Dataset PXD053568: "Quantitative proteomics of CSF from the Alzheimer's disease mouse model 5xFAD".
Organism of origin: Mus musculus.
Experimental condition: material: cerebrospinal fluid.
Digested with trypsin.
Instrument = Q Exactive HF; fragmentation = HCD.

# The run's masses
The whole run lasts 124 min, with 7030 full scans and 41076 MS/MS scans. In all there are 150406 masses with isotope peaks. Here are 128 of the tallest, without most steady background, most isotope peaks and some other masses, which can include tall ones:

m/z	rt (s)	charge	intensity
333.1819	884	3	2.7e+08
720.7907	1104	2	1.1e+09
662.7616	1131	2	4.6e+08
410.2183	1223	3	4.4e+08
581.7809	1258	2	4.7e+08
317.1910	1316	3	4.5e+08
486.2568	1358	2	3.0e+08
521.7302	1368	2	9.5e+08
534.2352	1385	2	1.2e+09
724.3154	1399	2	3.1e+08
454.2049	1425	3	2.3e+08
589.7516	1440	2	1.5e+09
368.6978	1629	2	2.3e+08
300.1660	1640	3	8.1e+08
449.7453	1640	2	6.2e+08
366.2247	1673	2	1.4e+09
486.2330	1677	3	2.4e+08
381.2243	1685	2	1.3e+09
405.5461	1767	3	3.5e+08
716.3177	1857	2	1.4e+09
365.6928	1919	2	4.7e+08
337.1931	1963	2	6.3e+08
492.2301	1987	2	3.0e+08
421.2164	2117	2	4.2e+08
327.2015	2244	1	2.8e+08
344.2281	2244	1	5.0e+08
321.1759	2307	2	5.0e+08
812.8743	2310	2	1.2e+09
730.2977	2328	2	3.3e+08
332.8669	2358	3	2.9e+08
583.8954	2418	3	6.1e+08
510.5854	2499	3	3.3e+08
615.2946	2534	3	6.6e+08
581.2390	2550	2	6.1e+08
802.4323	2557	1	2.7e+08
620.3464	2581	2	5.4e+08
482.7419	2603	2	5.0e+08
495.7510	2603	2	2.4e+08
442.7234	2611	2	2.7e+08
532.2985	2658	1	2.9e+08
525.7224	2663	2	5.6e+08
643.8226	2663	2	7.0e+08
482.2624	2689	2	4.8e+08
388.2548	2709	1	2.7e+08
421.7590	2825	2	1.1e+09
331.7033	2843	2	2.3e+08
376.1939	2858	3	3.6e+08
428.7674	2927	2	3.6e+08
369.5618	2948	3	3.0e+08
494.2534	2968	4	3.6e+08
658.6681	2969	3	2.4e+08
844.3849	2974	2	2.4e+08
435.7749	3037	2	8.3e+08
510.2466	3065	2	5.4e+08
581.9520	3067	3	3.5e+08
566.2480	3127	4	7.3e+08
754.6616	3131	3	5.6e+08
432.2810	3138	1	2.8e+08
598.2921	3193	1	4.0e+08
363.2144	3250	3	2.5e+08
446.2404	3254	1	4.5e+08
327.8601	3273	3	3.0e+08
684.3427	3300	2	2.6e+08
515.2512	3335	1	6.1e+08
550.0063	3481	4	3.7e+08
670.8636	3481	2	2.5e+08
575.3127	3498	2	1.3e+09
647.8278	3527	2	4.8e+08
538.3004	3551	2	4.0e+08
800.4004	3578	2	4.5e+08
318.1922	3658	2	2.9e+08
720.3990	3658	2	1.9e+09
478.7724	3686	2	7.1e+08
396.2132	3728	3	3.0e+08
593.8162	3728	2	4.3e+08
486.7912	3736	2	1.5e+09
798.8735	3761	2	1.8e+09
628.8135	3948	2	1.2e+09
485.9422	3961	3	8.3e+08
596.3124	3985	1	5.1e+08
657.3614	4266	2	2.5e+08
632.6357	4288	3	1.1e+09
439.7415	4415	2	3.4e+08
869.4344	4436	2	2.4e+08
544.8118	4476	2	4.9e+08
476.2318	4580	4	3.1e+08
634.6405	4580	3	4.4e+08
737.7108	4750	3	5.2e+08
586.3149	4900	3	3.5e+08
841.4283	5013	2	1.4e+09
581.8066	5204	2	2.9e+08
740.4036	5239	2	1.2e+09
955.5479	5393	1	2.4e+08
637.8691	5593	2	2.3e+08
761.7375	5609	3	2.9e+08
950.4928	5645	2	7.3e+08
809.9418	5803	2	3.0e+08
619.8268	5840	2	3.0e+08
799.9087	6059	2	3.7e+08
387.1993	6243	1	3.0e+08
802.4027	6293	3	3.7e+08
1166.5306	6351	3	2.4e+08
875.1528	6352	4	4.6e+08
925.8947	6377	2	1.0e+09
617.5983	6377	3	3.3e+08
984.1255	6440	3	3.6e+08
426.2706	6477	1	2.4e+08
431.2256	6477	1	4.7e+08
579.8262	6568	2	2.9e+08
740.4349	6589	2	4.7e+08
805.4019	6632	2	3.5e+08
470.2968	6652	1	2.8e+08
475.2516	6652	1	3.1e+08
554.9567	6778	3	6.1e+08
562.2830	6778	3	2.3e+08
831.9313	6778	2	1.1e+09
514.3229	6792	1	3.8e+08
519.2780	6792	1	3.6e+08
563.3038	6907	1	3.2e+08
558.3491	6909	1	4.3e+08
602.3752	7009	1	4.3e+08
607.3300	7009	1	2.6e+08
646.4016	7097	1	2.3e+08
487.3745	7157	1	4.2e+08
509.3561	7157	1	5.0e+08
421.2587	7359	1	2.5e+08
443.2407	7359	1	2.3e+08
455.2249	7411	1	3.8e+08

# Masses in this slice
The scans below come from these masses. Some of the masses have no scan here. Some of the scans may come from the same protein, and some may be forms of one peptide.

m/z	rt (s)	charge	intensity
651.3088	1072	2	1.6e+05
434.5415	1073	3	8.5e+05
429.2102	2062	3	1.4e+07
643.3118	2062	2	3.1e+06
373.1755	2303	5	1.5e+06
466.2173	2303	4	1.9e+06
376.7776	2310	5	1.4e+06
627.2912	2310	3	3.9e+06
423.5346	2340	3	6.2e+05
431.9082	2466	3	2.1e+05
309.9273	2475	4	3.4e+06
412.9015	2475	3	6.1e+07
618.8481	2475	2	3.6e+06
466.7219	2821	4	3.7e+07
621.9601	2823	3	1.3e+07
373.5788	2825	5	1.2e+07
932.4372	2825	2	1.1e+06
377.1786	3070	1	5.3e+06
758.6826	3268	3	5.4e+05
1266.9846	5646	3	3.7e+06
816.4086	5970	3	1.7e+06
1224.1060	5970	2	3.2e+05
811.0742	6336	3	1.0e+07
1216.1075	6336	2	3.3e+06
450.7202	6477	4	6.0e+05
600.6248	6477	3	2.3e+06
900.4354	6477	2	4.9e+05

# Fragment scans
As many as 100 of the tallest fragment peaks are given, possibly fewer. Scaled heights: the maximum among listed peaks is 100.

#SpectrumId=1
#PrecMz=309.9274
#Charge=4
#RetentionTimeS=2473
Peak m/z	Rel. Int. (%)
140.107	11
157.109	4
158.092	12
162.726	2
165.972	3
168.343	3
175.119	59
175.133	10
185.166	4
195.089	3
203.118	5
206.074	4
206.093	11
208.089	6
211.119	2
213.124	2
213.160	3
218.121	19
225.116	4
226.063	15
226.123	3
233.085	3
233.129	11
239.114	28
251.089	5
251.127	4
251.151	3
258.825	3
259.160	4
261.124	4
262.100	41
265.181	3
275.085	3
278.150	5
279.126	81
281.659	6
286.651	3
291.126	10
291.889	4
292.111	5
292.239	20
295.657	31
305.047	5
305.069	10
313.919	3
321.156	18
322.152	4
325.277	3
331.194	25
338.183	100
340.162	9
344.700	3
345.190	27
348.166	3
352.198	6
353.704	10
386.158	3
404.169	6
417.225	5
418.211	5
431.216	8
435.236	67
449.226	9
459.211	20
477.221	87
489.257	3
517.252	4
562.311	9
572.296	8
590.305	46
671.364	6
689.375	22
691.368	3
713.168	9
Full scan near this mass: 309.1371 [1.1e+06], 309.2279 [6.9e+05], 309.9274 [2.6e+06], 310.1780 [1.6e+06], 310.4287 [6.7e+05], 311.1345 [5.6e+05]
Fragment assignments: y1 +R (175.12), y2 +Y (338.18), y3 +P (435.24), y3++ (218.12), b2 +TH (239.11), b3 +T (340.16), b4 +H (477.22), b5 +I (590.31), b5++ (295.66), b6 +V (689.38), b6++ (345.19), y1-H2O (157.11), y1-NH3 (158.09), y2-NH3 (321.16), y3-H2O (417.23), y3-NH3 (418.21), b3-H2O (322.15), b4-H2O (459.21), b5-H2O (572.30), b5-H2O++ (286.65), b6-H2O (671.36), a2 (211.12), a4 (449.23), a5 (562.31), int IV-CO (185.17), int IV (213.16), int PY-CO (233.13), int HI (251.15), int PY (261.12), int THI (352.20), int HTHI (489.26)
Leading candidate: THTHIVIPYR
Estimated probability: 99%

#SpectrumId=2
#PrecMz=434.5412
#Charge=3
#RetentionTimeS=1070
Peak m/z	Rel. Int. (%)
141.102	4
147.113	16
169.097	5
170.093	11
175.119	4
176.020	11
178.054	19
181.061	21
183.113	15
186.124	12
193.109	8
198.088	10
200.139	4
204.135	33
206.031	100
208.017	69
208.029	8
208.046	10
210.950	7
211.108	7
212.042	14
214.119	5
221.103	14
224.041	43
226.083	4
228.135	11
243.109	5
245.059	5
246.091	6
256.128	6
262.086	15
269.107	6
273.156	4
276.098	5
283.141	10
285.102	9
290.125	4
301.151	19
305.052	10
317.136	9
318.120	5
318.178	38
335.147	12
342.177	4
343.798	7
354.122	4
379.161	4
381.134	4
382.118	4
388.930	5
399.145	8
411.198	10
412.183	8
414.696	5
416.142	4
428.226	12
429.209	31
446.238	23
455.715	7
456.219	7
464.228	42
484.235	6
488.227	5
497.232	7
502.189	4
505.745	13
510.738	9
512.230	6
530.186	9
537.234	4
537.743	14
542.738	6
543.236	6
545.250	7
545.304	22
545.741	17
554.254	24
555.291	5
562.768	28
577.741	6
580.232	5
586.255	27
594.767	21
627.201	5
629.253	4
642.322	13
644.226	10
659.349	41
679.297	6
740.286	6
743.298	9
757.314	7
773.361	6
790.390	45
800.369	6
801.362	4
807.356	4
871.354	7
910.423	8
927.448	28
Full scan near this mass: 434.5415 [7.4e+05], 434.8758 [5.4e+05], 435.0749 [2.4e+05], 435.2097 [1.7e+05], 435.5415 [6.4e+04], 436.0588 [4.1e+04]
Fragment assignments: y1 +K (147.11), y2 +G (204.14), y3 +N (318.18), y4 +Q (446.24), y5 +V (545.30), y5++ (273.16), y6 +N (659.35), y7 +M (790.39), y8 +H (927.45), y8++ (464.23), y9++ +M[Oxidation] (537.74), y10++ +N (594.77), b2 +LN (228.14), b4 +M[Oxidation]H (512.23), b6 +MN (757.31), b6++ (379.16), y2-H2O (186.12), y3-NH3 (301.15), y4-H2O (428.23), y4-NH3 (429.21), y6-NH3 (642.32), y7-NH3 (773.36), y8-NH3 (910.42), y8-NH3++ (455.72), y9-CH4SO++ (505.75), y10-CH4SO++ (562.77), y10-NH3++ (586.26), b2-NH3 (211.11), b6-NH3 (740.29), a2 (200.14), a4 (484.24), int NVQ (342.18), int NM[Oxidation]H (399.15), int M[Oxidation]HM (416.14), int NVQN (456.22), int NM[Oxidation]HM (530.19)
Leading candidate: LNM[Oxidation]HMNVQNGK
Estimated probability: 99%

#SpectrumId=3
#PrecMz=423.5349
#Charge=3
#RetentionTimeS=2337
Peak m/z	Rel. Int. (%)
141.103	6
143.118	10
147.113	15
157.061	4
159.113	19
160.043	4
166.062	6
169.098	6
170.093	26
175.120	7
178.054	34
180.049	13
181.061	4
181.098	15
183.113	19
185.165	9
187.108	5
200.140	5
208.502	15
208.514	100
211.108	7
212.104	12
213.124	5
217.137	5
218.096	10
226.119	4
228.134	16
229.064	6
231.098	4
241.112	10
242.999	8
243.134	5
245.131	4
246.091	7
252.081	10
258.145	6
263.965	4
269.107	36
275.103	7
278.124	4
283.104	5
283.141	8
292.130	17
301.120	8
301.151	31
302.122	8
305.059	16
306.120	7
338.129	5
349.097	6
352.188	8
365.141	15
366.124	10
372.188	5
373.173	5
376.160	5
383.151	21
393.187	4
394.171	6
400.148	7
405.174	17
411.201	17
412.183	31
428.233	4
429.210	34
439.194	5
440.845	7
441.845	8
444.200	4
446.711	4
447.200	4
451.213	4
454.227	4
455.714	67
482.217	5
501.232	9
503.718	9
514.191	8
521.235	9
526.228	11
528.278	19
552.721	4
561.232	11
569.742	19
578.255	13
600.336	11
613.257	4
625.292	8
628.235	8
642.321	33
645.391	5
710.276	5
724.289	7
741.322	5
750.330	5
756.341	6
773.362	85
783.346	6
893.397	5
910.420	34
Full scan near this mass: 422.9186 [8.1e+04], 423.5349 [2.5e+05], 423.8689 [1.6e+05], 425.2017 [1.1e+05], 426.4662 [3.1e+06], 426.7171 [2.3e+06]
Relative to scan 2, this peptide measures about 33.02 Da lighter. Recurring here: scan 2's b2 and y1. Shifted by that mass, divided by the ion's charge: that scan's y9++ to 521.24, y10++ to 578.26.
Fragment assignments: y1 +K (147.11), y3 +N[Ammonia-loss]G (301.15), y4 +Q (429.21), y5 +V (528.28), y6 +N (642.32), y7 +M (773.36), y8 +H (910.42), y8++ (455.71), y9++ +M (521.24), y10++ +N (578.26), b2 +LN (228.13), b6 (741.32), y2-NH3 (187.11), y3-H2O (283.14), y4-H2O (411.20), y4-NH3 (412.18), y6-NH3 (625.29), y7-NH3 (756.34), y8-NH3 (893.40), y8-NH3++ (447.20), y10-NH3++ (569.74), b2-NH3 (211.11), b6-NH3 (724.29), a2 (200.14), int QN[Ammonia-loss]G (283.10), int NMH (383.15), int MHM (400.15), int NVQN[Ammonia-loss] (439.19), int HMNV (482.22), int NMHM (514.19)
Leading candidate: LNMHMNVQN[Ammonia-loss]GK
Estimated probability: 55%
Next best: something else (confidence 45%)

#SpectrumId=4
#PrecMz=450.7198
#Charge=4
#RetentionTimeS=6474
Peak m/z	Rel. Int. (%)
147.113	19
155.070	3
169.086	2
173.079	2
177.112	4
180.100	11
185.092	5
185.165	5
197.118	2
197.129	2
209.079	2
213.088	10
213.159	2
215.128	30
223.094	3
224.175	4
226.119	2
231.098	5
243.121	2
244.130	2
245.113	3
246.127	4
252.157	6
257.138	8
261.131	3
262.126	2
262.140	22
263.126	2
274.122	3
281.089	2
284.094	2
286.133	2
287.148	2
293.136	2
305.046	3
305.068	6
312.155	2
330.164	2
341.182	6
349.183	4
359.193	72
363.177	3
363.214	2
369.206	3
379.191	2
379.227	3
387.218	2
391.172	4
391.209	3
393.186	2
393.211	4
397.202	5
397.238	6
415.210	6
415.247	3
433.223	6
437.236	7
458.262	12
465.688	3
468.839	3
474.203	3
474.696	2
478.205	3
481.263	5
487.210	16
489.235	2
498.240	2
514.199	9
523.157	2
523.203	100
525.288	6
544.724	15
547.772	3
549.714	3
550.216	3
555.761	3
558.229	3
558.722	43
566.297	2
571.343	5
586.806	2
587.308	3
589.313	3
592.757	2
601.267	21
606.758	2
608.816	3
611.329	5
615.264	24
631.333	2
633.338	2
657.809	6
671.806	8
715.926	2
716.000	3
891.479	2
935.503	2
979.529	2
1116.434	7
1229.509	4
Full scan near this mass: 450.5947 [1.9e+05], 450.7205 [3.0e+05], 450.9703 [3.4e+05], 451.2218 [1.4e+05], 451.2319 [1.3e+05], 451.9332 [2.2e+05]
Fragment assignments: none made
Leading candidate: unidentified

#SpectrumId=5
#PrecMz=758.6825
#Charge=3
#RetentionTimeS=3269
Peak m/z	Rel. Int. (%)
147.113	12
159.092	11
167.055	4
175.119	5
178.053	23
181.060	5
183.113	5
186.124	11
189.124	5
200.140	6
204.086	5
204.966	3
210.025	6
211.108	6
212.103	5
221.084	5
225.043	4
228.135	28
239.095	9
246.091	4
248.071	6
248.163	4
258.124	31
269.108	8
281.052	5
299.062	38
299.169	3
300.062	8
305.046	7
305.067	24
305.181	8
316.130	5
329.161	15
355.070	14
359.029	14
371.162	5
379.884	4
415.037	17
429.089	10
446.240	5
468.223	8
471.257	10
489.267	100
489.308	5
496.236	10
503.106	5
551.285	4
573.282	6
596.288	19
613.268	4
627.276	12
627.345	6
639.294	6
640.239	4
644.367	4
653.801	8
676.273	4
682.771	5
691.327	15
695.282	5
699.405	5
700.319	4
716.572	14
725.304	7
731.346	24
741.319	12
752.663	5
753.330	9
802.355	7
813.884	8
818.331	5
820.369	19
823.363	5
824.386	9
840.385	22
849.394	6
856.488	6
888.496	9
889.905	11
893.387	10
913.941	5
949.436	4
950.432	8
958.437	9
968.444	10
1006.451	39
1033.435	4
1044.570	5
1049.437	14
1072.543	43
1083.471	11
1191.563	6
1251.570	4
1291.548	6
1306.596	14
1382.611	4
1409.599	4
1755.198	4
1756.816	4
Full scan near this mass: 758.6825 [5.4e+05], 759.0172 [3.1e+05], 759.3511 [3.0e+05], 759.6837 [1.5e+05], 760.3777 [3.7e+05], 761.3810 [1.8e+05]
Fragment assignments: y1 +K (147.11), y2 +T (248.16), y3 +G (305.18), y5 +PS (489.27), y7 +SD (691.33), y8 +E (820.37), y9 +W (1006.45), y11 +GK (1191.56), y11++ (596.29), y12 +N[Deamidated] (1306.60), y12++ (653.80), y15++ +NVQ (824.39), y16++ +M (889.91), y17++ +H (958.44), y17+++ (639.29), b2 +LN (228.14), b4 +MH (496.24), b5 +M (627.28), b6 +N (741.32), b6++ (371.16), b7 +V (840.39), b8 +Q (968.44), b9 +N[Deamidated] (1083.47), b15++ (893.39), y5-H2O (471.26), y8-H2O (802.36), y17-H2O++ (949.44), b2-NH3 (211.11), b7-NH3 (823.36), b8-H2O (950.43), b11-NH3 (1251.57), a2 (200.14), int GK (186.12), int NM (246.09), int MH (269.11), int WE (316.13), imm W (159.09)
Leading candidate: LNMHMNVQN[Deamidated]GKWESDPSGTK
Estimated probability: 99%

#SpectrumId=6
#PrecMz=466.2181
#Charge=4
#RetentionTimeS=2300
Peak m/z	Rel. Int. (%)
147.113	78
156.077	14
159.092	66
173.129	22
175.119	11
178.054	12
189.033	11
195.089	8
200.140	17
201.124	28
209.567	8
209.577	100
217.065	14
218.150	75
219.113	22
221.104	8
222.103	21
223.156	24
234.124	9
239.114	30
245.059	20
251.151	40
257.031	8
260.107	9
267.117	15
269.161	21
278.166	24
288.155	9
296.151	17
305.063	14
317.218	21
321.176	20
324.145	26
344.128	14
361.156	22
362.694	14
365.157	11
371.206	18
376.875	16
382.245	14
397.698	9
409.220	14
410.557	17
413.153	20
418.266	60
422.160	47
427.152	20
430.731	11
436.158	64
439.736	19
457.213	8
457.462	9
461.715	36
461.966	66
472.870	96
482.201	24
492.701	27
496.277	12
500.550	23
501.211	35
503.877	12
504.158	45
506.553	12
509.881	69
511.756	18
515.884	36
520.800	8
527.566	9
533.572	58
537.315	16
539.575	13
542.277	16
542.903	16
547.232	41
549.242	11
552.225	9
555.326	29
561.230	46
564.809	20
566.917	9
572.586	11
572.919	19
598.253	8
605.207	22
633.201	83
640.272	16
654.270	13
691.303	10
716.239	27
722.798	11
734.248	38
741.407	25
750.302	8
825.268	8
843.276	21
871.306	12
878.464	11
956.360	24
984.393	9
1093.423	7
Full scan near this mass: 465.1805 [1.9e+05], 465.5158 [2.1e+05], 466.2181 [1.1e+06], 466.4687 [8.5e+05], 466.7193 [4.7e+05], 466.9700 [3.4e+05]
Fragment assignments: y1 +K (147.11), y2 +A (218.15), y3 +V (317.22), y4 +T (418.27), y5 +H (555.33), y5++ (278.17), y6 +W (741.41), y6++ (371.21), y7 +H (878.46), y7++ (439.74), y8++ +L (496.28), y9++ +H (564.81), y9+++ (376.88), y10+++ +T (410.56), b2 +M[Oxidation]D[Dehydrated] (245.06), b3 +V (344.13), b4 +C[Carbamidomethyl] (504.16), b5 +E (633.20), b6 +T (734.25), b7 +H (871.31), b7++ (436.16), b8 +L (984.39), b8++ (492.70), b9++ +H (561.23), b10++ +W (654.27), b11++ +H (722.80), b11+++ (482.20), b12+++ +T (515.88), b14+++ +VA (572.59), y2-H2O (200.14), y2-NH3 (201.12), y5-H2O (537.32), y5-H2O++ (269.16), y6-NH3++ (362.69), y7-H2O++ (430.73), b6-H2O (716.24), b7-H2O++ (427.15), b9-H2O++ (552.23), a2 (217.07), a5 (605.21), p-H2O++++ (461.72), p-NH3++++ (461.97), int TH-H2O (221.10), int HL-CO (223.16), int TH (239.11), int HL (251.15), int VC[Carbamidomethyl] (260.11), int HW-CO (296.15), int HW (324.15), int HTVA (409.22), imm W (159.09), b14+++ iso1 (572.92)
Leading candidate: M[Oxidation]D[Dehydrated]VC[Carbamidomethyl]ETHLHWHTVAK
Estimated probability: 85%
Next best: something else (confidence 15%)

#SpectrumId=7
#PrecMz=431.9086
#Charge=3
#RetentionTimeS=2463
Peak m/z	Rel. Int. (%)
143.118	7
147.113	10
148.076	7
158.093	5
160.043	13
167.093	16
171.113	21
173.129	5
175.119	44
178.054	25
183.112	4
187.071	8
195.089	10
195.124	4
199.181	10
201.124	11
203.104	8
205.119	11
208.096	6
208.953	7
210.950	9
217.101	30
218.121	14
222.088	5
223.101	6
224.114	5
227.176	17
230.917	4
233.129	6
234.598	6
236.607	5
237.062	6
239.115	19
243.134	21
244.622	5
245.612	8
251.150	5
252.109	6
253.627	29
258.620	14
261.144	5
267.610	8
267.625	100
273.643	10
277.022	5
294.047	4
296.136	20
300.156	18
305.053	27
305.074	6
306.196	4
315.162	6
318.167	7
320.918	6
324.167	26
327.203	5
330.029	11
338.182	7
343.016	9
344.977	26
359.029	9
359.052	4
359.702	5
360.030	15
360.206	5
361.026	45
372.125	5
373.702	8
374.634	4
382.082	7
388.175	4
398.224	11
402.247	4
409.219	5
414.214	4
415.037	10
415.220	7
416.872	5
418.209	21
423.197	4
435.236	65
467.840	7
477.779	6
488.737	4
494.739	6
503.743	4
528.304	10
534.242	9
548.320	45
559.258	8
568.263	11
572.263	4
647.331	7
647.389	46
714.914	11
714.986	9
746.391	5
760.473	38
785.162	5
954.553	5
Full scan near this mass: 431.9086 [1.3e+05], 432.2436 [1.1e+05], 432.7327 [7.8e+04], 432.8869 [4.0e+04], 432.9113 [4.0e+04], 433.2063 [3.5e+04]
Compared with scan 1, the neutral mass is about 57.02 Da heavier. Shared peaks include that scan's b2, y1, y2, y3 and y3++. Moved by the same mass, divided by the ion's charge: that scan's b4 to 534.24, b5 to 647.33, b5++ to 324.17, b6 to 746.39, b6++ to 373.70.
Fragment assignments: y1 +R (175.12), y2 +Y (338.18), y3 +P (435.24), y3++ (218.12), y4 +I (548.32), y5 +V (647.39), y6 +I (760.47), y7 +H[Carbamidomethyl] (954.55), y7++ (477.78), y8++ +T (528.30), y9+++ +H (398.22), b2 +TH (239.12), b4 +TH[Carbamidomethyl] (534.24), b4++ (267.63), b5 +I (647.33), b5++ (324.17), b6 +V (746.39), b6++ (373.70), y1-NH3 (158.09), y3-NH3 (418.21), b4-H2O++ (258.62), b5-H2O++ (315.16), int TH[Carbamidomethyl] (296.14), int TH[Carbamidomethyl]I (409.22)
Leading candidate: THTH[Carbamidomethyl]IVIPYR
Estimated probability: 90%

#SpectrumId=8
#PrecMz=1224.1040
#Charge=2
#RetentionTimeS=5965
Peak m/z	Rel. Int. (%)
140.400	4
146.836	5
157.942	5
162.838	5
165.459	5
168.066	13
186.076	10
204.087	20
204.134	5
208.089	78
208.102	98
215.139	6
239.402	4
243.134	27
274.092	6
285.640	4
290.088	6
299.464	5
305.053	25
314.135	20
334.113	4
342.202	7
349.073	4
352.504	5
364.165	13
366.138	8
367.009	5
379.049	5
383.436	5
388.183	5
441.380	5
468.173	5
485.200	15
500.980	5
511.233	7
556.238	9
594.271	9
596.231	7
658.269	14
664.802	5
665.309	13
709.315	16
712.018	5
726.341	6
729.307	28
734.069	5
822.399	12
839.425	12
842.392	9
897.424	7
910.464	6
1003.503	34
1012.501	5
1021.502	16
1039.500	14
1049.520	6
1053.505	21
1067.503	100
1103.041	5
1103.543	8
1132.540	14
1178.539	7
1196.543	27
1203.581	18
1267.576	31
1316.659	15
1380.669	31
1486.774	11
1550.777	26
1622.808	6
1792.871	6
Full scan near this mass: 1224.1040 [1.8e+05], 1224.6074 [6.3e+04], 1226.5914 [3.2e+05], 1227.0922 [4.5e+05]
Fragment assignments: y2 +GK (204.13), y3 +C[Carbamidomethyl] (364.17), y4 +F (511.23), y5 +M[Oxidation] (658.27), y6 +A (729.31), y7 +I (842.39), y9 +PQ (1067.50), y10 +E (1196.54), y11 +A (1267.58), y12 +L (1380.67), y14 +GL (1550.78), y17 +GNA (1792.87), y20++ +PTD (1053.51), y21++ +V (1103.04), b2 +LE (243.13), b3 +V (342.20), b9 (897.42), y5-CH4SO (594.27), y6-CH4SO (665.31), y9-CH4SO (1003.50), y10-CH4SO (1132.54), y10-H2O (1178.54), y11-CH4SO (1203.58), y12-CH4SO (1316.66), y14-CH4SO (1486.77), y20-CH4SO++ (1021.50), b11-H2O (1049.52), a2 (215.14), int PTD (314.14), int PTDGN (485.20), int PTDGNA (556.24), y21++ iso1 (1103.54)
Leading candidate: LEVPTDGNAGLLAEPQIAM[Oxidation]FC[Carbamidomethyl]GK
Estimated probability: 99%

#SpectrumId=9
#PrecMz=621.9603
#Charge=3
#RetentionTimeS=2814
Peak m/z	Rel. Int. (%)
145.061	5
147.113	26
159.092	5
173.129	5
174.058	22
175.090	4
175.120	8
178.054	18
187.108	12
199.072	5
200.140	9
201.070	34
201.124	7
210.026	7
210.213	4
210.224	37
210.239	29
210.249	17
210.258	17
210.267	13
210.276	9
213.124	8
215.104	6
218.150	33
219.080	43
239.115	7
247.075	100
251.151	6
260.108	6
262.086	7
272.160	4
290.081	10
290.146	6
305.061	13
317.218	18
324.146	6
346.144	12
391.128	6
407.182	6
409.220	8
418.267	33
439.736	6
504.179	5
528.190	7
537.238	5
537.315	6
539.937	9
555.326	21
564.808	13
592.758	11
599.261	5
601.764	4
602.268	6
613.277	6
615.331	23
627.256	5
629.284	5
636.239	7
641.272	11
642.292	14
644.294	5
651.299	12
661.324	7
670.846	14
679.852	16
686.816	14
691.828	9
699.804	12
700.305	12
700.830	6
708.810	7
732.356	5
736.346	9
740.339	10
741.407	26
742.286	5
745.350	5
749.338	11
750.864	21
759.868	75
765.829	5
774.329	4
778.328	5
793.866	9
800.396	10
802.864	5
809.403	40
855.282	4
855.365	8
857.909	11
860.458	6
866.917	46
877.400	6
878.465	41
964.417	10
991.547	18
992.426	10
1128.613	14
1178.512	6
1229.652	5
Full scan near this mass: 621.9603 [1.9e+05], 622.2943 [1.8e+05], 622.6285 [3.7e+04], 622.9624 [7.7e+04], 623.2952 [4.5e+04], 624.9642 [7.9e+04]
Compared with scan 6, the neutral mass is about 2.02 Da heavier. The peaks in common include scan 6's y2, y3, y4, y5, y6, y7, y7++ and y9++. Moved by the same mass: that scan's b2 to 247.08, b3 to 346.14.
Fragment assignments: y1 +K (147.11), y2 +A (218.15), y3 +V (317.22), y4 +T (418.27), y5 +H (555.33), y6 +W (741.41), y7 +H (878.47), y7++ (439.74), y8 +L (991.55), y9 +H (1128.61), y9++ (564.81), y10 +T (1229.65), y10++ (615.33), y11++ +E (679.85), y12++ +C[Carbamidomethyl] (759.87), y13++ +V (809.40), y13+++ (539.94), y14++ +D (866.92), b2 +MD (247.08), b3 +V (346.14), b12++ (774.33), y2-H2O (200.14), y2-NH3 (201.12), y5-H2O (537.32), y7-H2O (860.46), y11-H2O++ (670.85), y12-H2O++ (750.86), y13-H2O++ (800.40), y14-H2O++ (857.91), a2 (219.08), int DV-CO (187.11), int DV (215.10), int TH (239.12), int HL (251.15), int VC[Carbamidomethyl] (260.11), int C[Carbamidomethyl]E-CO (262.09), int TVA (272.16), int C[Carbamidomethyl]E (290.08), int HW (324.15), int C[Carbamidomethyl]ET (391.13), int HTVA (409.22), int DVC[Carbamidomethyl]E (504.18), int C[Carbamidomethyl]ETH (528.19), imm W (159.09)
Leading candidate: MDVC[Carbamidomethyl]ETHLHWHTVAK
Estimated probability: 99%

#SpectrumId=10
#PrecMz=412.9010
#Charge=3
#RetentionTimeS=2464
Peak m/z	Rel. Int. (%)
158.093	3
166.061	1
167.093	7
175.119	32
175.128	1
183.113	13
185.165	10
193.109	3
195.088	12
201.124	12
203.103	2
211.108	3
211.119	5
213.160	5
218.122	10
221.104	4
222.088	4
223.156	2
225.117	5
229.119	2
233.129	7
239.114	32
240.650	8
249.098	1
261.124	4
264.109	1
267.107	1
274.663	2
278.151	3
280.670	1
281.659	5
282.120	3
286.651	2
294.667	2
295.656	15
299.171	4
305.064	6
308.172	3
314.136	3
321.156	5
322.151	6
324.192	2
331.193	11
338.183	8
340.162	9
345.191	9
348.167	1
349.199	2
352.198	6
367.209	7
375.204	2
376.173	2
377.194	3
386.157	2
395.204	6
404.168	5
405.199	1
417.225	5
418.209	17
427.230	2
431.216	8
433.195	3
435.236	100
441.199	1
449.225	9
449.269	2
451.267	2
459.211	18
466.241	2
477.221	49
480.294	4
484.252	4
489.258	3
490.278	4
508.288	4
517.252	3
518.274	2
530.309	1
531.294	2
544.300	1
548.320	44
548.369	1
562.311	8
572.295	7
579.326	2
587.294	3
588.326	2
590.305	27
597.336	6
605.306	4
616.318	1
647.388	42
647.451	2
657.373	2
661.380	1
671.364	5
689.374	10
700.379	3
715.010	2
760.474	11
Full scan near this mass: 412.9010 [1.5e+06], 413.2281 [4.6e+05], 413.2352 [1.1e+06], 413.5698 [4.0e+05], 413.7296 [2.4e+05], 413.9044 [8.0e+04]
The same neutral mass as scan 1, at another charge and at about the same time. The peaks in common include that scan's b5, b5++, b6, b6++, y1, y2, y3 and y3++.
Fragment assignments: y1 +R (175.12), y2 +Y (338.18), y3 +P (435.24), y3++ (218.12), y4 +I (548.32), y4++ (274.66), y5 +V (647.39), y6 +I (760.47), y7++ +H (449.27), b2 +TH (239.11), b3 +T (340.16), b4 +H (477.22), b5 +I (590.31), b5++ (295.66), b6 +V (689.37), b6++ (345.19), y1-NH3 (158.09), y2-NH3 (321.16), y3-H2O (417.23), y3-NH3 (418.21), y4-H2O (530.31), y4-NH3 (531.29), b2-H2O (221.10), b3-H2O (322.15), b4-H2O (459.21), b5-H2O (572.30), b5-H2O++ (286.65), b6-H2O (671.36), a2 (211.12), a4 (449.23), a5 (562.31), a6 (661.38), int IV-CO (185.17), int IV (213.16), int PY-CO (233.13), int PY (261.12), int THI (352.20), int HTH (376.17), int THIV (451.27), int HTHI (489.26)
Leading candidate: THTHIVIPYR
Estimated probability: 99%

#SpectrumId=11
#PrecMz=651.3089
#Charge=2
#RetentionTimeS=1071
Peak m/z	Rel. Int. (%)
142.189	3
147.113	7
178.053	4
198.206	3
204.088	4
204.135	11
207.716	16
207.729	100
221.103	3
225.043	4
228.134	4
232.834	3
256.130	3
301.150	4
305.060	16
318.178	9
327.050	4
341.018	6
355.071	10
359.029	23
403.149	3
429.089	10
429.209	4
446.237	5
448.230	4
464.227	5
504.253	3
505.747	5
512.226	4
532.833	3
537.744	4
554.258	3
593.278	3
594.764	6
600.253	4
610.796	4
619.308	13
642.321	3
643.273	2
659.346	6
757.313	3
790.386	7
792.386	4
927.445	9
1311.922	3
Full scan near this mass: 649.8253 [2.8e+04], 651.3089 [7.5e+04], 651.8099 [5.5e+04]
Same neutral mass as scan 2, in a different charge state and at about the same time. The peaks in common include scan 2's y3, y4, y6, y7, y8, y8++, y9++ and y10++.
Fragment assignments: y1 +K (147.11), y2 +G (204.14), y3 +N (318.18), y4 +Q (446.24), y6 +NV (659.35), y7 +M (790.39), y8 +H (927.45), y8++ (464.23), y9++ +M[Oxidation] (537.74), y10++ +N (594.76), b2 +LN (228.13), b4 +M[Oxidation]H (512.23), b5 +M (643.27), b6 +N (757.31), y3-NH3 (301.15), y4-NH3 (429.21), y6-NH3 (642.32), y9-CH4SO++ (505.75), b4-CH4SO (448.23), b7-CH4SO (792.39), p-CH4SO++ (619.31)
Leading candidate: LNM[Oxidation]HMNVQNGK
Estimated probability: 99%

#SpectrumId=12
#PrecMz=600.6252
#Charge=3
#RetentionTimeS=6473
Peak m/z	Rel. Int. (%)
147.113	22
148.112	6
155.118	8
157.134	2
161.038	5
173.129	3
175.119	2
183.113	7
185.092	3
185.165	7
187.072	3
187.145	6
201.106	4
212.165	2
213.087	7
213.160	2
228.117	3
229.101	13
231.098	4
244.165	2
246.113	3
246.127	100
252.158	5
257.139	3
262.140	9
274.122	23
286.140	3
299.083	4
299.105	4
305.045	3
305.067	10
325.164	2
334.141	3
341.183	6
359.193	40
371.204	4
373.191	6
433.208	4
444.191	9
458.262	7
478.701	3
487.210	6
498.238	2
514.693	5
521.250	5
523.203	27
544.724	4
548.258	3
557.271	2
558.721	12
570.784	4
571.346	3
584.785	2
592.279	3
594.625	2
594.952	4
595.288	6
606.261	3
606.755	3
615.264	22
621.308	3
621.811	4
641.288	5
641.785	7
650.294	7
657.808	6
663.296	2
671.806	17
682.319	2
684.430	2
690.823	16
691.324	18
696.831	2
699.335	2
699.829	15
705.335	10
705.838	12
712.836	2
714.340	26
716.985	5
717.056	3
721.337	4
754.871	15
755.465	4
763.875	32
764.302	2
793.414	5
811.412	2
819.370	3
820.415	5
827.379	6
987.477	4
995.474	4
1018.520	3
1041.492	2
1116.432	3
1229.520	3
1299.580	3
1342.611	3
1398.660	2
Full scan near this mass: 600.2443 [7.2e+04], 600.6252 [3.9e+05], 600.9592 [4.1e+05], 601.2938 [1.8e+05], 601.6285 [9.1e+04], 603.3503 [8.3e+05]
Fragment assignments: y1 +K (147.11), y2 +D (262.14), y3 +P (359.19), y4 +V (458.26), y5 +L (571.35), y6 +L (684.43), y7 +A (755.47), y9 +SD[Cation:Ca] (995.47), y9++ (498.24), y11++ +FV (621.31), y13++ +GE (714.34), y14++ +V (763.88), y15++ +L (820.42), b2 +C[Carbamidomethyl]L (274.12), b3 +V (373.19), b10 (1116.43), b11 +L (1229.52), b12 +L (1342.61), y3-H2O (341.18), y13-H2O++ (705.34), y14-H2O++ (754.87), y15-H2O++ (811.41), a2 (246.13), p-H2O+++ (594.63), p-NH3+++ (594.95), int PD-CO (185.09), int LV-CO (185.17), int GE (187.07), int PD (213.09), int LV (213.16), int VGE (286.14), int GEF (334.14), int VGEF (433.21), p-NH3+++ iso1 (595.29), y11++ iso1 (621.81), y13-H2O++ iso1 (705.84)
Leading candidate: C[Carbamidomethyl]LVGEFVSDALLVPDK and a calcium ion in place of two protons (+37.947 Da), position not fixed by the fragments
Estimated probability: 90%

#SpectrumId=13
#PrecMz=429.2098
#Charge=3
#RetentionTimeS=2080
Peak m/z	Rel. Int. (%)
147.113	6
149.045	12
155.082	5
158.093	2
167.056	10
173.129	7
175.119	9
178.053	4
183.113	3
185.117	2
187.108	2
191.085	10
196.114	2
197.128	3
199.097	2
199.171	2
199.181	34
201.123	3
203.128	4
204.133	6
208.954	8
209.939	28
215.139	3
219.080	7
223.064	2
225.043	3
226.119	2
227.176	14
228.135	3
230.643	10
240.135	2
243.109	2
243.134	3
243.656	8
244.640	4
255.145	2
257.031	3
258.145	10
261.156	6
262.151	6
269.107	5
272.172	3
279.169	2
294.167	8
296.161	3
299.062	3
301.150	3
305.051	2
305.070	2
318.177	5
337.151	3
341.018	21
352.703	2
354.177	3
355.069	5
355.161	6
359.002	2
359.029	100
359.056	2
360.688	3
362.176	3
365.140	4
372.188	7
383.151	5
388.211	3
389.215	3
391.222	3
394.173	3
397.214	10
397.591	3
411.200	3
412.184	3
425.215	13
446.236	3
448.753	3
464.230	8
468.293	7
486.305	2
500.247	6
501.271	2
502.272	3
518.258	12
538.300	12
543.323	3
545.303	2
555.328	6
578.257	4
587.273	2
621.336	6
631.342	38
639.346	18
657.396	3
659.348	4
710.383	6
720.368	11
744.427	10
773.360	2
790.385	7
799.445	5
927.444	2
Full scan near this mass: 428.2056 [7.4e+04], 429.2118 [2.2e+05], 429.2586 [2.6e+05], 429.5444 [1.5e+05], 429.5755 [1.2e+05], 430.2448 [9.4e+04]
Against scan 2, the neutral mass is about 15.99 Da lighter. Shared peaks include that scan's y2, y3, y4, y5, y6, y7, y8 and y8++.
Fragment assignments: y1 +K (147.11), y2 +G (204.13), y3 +N (318.18), y4 +Q (446.24), y5 +V (545.30), y6 +N (659.35), y7 +M (790.39), y8 +H (927.44), y8++ (464.23), b2 +LN (228.14), y2-NH3 (187.11), y3-NH3 (301.15), y7-NH3 (773.36), y10-NH3++ (578.26), b7-NH3++ (412.18)
Leading candidate: LNMHMNVQNGK
Estimated probability: 90%

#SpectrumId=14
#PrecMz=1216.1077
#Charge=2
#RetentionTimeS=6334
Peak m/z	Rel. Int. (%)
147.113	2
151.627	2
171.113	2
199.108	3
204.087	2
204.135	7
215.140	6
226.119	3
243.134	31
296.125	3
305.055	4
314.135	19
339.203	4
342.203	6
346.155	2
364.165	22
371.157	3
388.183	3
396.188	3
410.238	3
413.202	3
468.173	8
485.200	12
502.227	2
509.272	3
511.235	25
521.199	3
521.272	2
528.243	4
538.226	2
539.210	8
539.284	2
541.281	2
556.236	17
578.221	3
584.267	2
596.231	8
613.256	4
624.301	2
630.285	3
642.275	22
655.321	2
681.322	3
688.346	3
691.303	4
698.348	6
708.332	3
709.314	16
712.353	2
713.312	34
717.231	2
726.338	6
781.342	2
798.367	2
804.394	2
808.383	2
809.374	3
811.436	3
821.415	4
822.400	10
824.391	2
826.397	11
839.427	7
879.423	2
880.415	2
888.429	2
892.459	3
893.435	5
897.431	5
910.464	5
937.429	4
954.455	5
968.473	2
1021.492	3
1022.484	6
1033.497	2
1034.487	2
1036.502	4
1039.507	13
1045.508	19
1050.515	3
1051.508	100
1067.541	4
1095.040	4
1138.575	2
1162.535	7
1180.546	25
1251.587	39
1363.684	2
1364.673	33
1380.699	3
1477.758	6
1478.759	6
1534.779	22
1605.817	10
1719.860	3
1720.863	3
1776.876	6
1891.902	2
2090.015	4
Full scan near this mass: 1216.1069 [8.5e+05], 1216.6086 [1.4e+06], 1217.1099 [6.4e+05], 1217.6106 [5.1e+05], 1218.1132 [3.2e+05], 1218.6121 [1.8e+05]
Compared with scan 8, the neutral mass is about 15.99 Da lighter. The peaks in common include scan 8's b2, b3, b9, y2, y3 and y4. Shifted by that mass: that scan's y5 to 642.28, y6 to 713.31, y9 to 1051.51, y10 to 1180.55, y11 to 1251.59.
Fragment assignments: y1 +K (147.11), y2 +G (204.14), y3 +C[Carbamidomethyl] (364.17), y4 +F (511.24), y5 +M (642.28), y6 +A (713.31), y9 +PQI (1051.51), y10 +E (1180.55), y11 +A (1251.59), y12 +L (1364.67), y14 +GL (1534.78), y16 +NA (1719.86), y17 +G (1776.88), y18 +D (1891.90), y20 +PT (2090.02), y20++ (1045.51), y21++ +V (1095.04), b2 +LE (243.13), b3 +V (342.20), b7 (712.35), b8 +N (826.40), b9 +A (897.43), b10 +G (954.46), b11 +L (1067.54), b14 +LAE (1380.70), b15 +P (1477.76), b16 +Q (1605.82), y3-H2O (346.16), y9-NH3 (1034.49), y10-H2O (1162.54), y20-H2O++ (1036.50), b8-H2O (808.38), b8-NH3 (809.37), b9-H2O (879.42), b10-NH3 (937.43), b11-NH3 (1050.52), b14-NH3 (1363.68), a2 (215.14), int GL (171.11), int PT (199.11), int PQ (226.12), int PTD-H2O (296.13), int PTD (314.14), int PQI (339.20), int PTDG (371.16), int PQIA (410.24), int VPTD (413.20), int PTDGN (485.20), int PQIAM (541.28), int PTDGNA (556.24), int PQIAMF (688.35), b15 iso1 (1478.76), y16 iso1 (1720.86)
Leading candidate: LEVPTDGNAGLLAEPQIAMFC[Carbamidomethyl]GK
Estimated probability: 99%

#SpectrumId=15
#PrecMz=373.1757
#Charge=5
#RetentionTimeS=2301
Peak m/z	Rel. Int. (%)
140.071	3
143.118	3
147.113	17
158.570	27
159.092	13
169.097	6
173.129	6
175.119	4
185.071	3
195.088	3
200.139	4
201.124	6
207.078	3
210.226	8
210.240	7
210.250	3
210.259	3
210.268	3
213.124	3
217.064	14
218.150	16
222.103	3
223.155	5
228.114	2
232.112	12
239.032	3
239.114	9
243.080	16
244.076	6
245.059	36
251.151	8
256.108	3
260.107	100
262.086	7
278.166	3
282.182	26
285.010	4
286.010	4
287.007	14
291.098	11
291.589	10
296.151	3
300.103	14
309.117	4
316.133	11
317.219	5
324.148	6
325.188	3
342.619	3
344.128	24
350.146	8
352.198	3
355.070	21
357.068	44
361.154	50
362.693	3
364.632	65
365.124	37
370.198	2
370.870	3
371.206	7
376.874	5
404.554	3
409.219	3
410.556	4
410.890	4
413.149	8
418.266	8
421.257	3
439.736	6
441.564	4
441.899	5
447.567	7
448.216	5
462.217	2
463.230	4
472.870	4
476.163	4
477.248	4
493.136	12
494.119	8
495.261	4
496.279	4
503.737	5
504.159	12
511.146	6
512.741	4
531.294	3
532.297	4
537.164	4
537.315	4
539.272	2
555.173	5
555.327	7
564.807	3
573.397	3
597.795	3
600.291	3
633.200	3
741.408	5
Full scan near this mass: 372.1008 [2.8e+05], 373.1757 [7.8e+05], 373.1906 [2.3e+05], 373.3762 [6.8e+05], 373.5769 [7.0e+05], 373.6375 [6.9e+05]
The same neutral mass as scan 6, in a different charge state and at about the same time. Recurring here: scan 6's y5++, y6, y6++, y7++, y8++, y9++, y9+++ and y10+++.
Fragment assignments: y1 +K (147.11), y2 +A (218.15), y3 +V (317.22), y4 +T (418.27), y5 +H (555.33), y5++ (278.17), y6 +W (741.41), y6++ (371.21), y7++ +H (439.74), y8++ +L (496.28), y9++ +H (564.81), y9+++ (376.87), y10+++ +T (410.56), b2 +M[Oxidation]D[Dehydrated] (245.06), b3 +V (344.13), b4 +C[Carbamidomethyl] (504.16), b5 +E (633.20), y2-H2O (200.14), y2-NH3 (201.12), y5-H2O (537.32), y6-NH3++ (362.69), a2 (217.06), a3 (316.13), a4 (476.16), int THL (352.20), int HTVA (409.22), imm W (159.09), y10+++ iso1 (410.89)
Leading candidate: M[Oxidation]D[Dehydrated]VC[Carbamidomethyl]ETHLHWHTVAK
Estimated probability: 90%

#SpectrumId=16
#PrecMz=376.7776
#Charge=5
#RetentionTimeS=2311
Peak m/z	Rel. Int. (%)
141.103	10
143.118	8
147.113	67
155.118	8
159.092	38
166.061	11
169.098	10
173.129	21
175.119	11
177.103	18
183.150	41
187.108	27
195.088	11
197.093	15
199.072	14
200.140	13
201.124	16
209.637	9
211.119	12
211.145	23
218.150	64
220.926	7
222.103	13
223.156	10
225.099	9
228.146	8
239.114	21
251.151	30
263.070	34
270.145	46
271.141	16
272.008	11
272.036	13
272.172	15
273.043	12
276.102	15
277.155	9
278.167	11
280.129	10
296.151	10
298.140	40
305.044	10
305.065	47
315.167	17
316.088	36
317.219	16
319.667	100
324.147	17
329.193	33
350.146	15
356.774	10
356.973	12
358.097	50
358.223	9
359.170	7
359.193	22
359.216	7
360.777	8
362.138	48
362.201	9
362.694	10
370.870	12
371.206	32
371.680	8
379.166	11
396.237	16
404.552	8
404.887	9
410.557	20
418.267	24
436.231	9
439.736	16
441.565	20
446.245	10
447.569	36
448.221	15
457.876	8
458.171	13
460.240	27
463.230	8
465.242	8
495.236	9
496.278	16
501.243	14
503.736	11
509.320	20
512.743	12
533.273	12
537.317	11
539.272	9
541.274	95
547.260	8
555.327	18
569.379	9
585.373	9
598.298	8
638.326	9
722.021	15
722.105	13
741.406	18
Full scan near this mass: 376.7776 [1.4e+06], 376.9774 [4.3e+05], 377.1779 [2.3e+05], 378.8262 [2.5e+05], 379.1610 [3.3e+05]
Relative to scan 9, the neutral mass is about 15.99 Da heavier. The peaks in common include scan 9's y1, y2, y3, y4, y5, y6 and y7++. Moved by the same mass: scan 9's b2 to 263.07, b3 to 362.14.
Fragment assignments: y1 +K (147.11), y2 +A (218.15), y3 +V (317.22), y4 +T (418.27), y4++ (209.64), y5 +H (555.33), y5++ (278.17), y6 +W (741.41), y6++ (371.21), y7++ +H (439.74), y8++ +L (496.28), y10+++ +TH (410.56), b2 +M[Oxidation]D (263.07), b3 +V (362.14), y2-H2O (200.14), y2-NH3 (201.12), y5-H2O (537.32), y6-H2O++ (362.20), y6-NH3++ (362.69), b2-CH4SO (199.07), b3-CH4SO (298.14), b4-CH4SO (458.17), imm W (159.09)
Leading candidate: M[Oxidation]DVC[Carbamidomethyl]ETHLHWHTVAK
Estimated probability: 99%

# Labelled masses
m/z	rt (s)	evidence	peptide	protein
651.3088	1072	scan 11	LNM[Oxidation]HMNVQNGK	App
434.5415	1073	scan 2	LNM[Oxidation]HMNVQNGK	App
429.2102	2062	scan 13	LNMHMNVQNGK	App
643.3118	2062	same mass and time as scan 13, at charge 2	LNMHMNVQNGK	App
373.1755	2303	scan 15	M[Oxidation]D[Dehydrated]VC[Carbamidomethyl]ETHLHWHTVAK	App
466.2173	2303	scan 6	M[Oxidation]D[Dehydrated]VC[Carbamidomethyl]ETHLHWHTVAK	App
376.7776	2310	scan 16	M[Oxidation]DVC[Carbamidomethyl]ETHLHWHTVAK	App
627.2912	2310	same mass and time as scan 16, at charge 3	M[Oxidation]DVC[Carbamidomethyl]ETHLHWHTVAK	App
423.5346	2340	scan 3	LNMHMNVQN[Ammonia-loss]GK (uncertain)	App, if the peptide is right
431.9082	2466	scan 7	THTH[Carbamidomethyl]IVIPYR	App
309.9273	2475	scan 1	THTHIVIPYR	App
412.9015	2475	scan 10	THTHIVIPYR	App
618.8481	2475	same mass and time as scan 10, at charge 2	THTHIVIPYR	App
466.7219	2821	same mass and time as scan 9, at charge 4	MDVC[Carbamidomethyl]ETHLHWHTVAK	App
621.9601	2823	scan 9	MDVC[Carbamidomethyl]ETHLHWHTVAK	App
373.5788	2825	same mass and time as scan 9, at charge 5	MDVC[Carbamidomethyl]ETHLHWHTVAK	App
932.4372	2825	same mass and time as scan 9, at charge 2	MDVC[Carbamidomethyl]ETHLHWHTVAK	App
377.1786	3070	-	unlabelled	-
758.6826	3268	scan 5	LNMHMNVQN[Deamidated]GKWESDPSGTK	App
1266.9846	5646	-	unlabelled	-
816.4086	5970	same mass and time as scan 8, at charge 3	LEVPTDGNAGLLAEPQIAM[Oxidation]FC[Carbamidomethyl]GK	App
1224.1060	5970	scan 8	LEVPTDGNAGLLAEPQIAM[Oxidation]FC[Carbamidomethyl]GK	App
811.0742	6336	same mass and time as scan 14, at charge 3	LEVPTDGNAGLLAEPQIAMFC[Carbamidomethyl]GK	App
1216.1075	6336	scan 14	LEVPTDGNAGLLAEPQIAMFC[Carbamidomethyl]GK	App
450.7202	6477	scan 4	unlabelled	-
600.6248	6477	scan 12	C[Carbamidomethyl]LVGEFVSDALLVPDK with a calcium ion in place of two protons (+37.947 Da); the site is not settled	App
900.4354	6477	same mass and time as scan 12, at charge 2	C[Carbamidomethyl]LVGEFVSDALLVPDK with a calcium ion in place of two protons (+37.947 Da); the site is not settled	App

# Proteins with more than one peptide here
- Scans 1, 2, 5, 6, 7, 8, 9, 10, 11, 12, 13, 14, 15 and 16: 6 peptides of Amyloid-beta precursor protein (App, P12023). These scans cover residues 18-60, 107-132 and 141-155 of its 770 residues. Scan 3 may belong here too.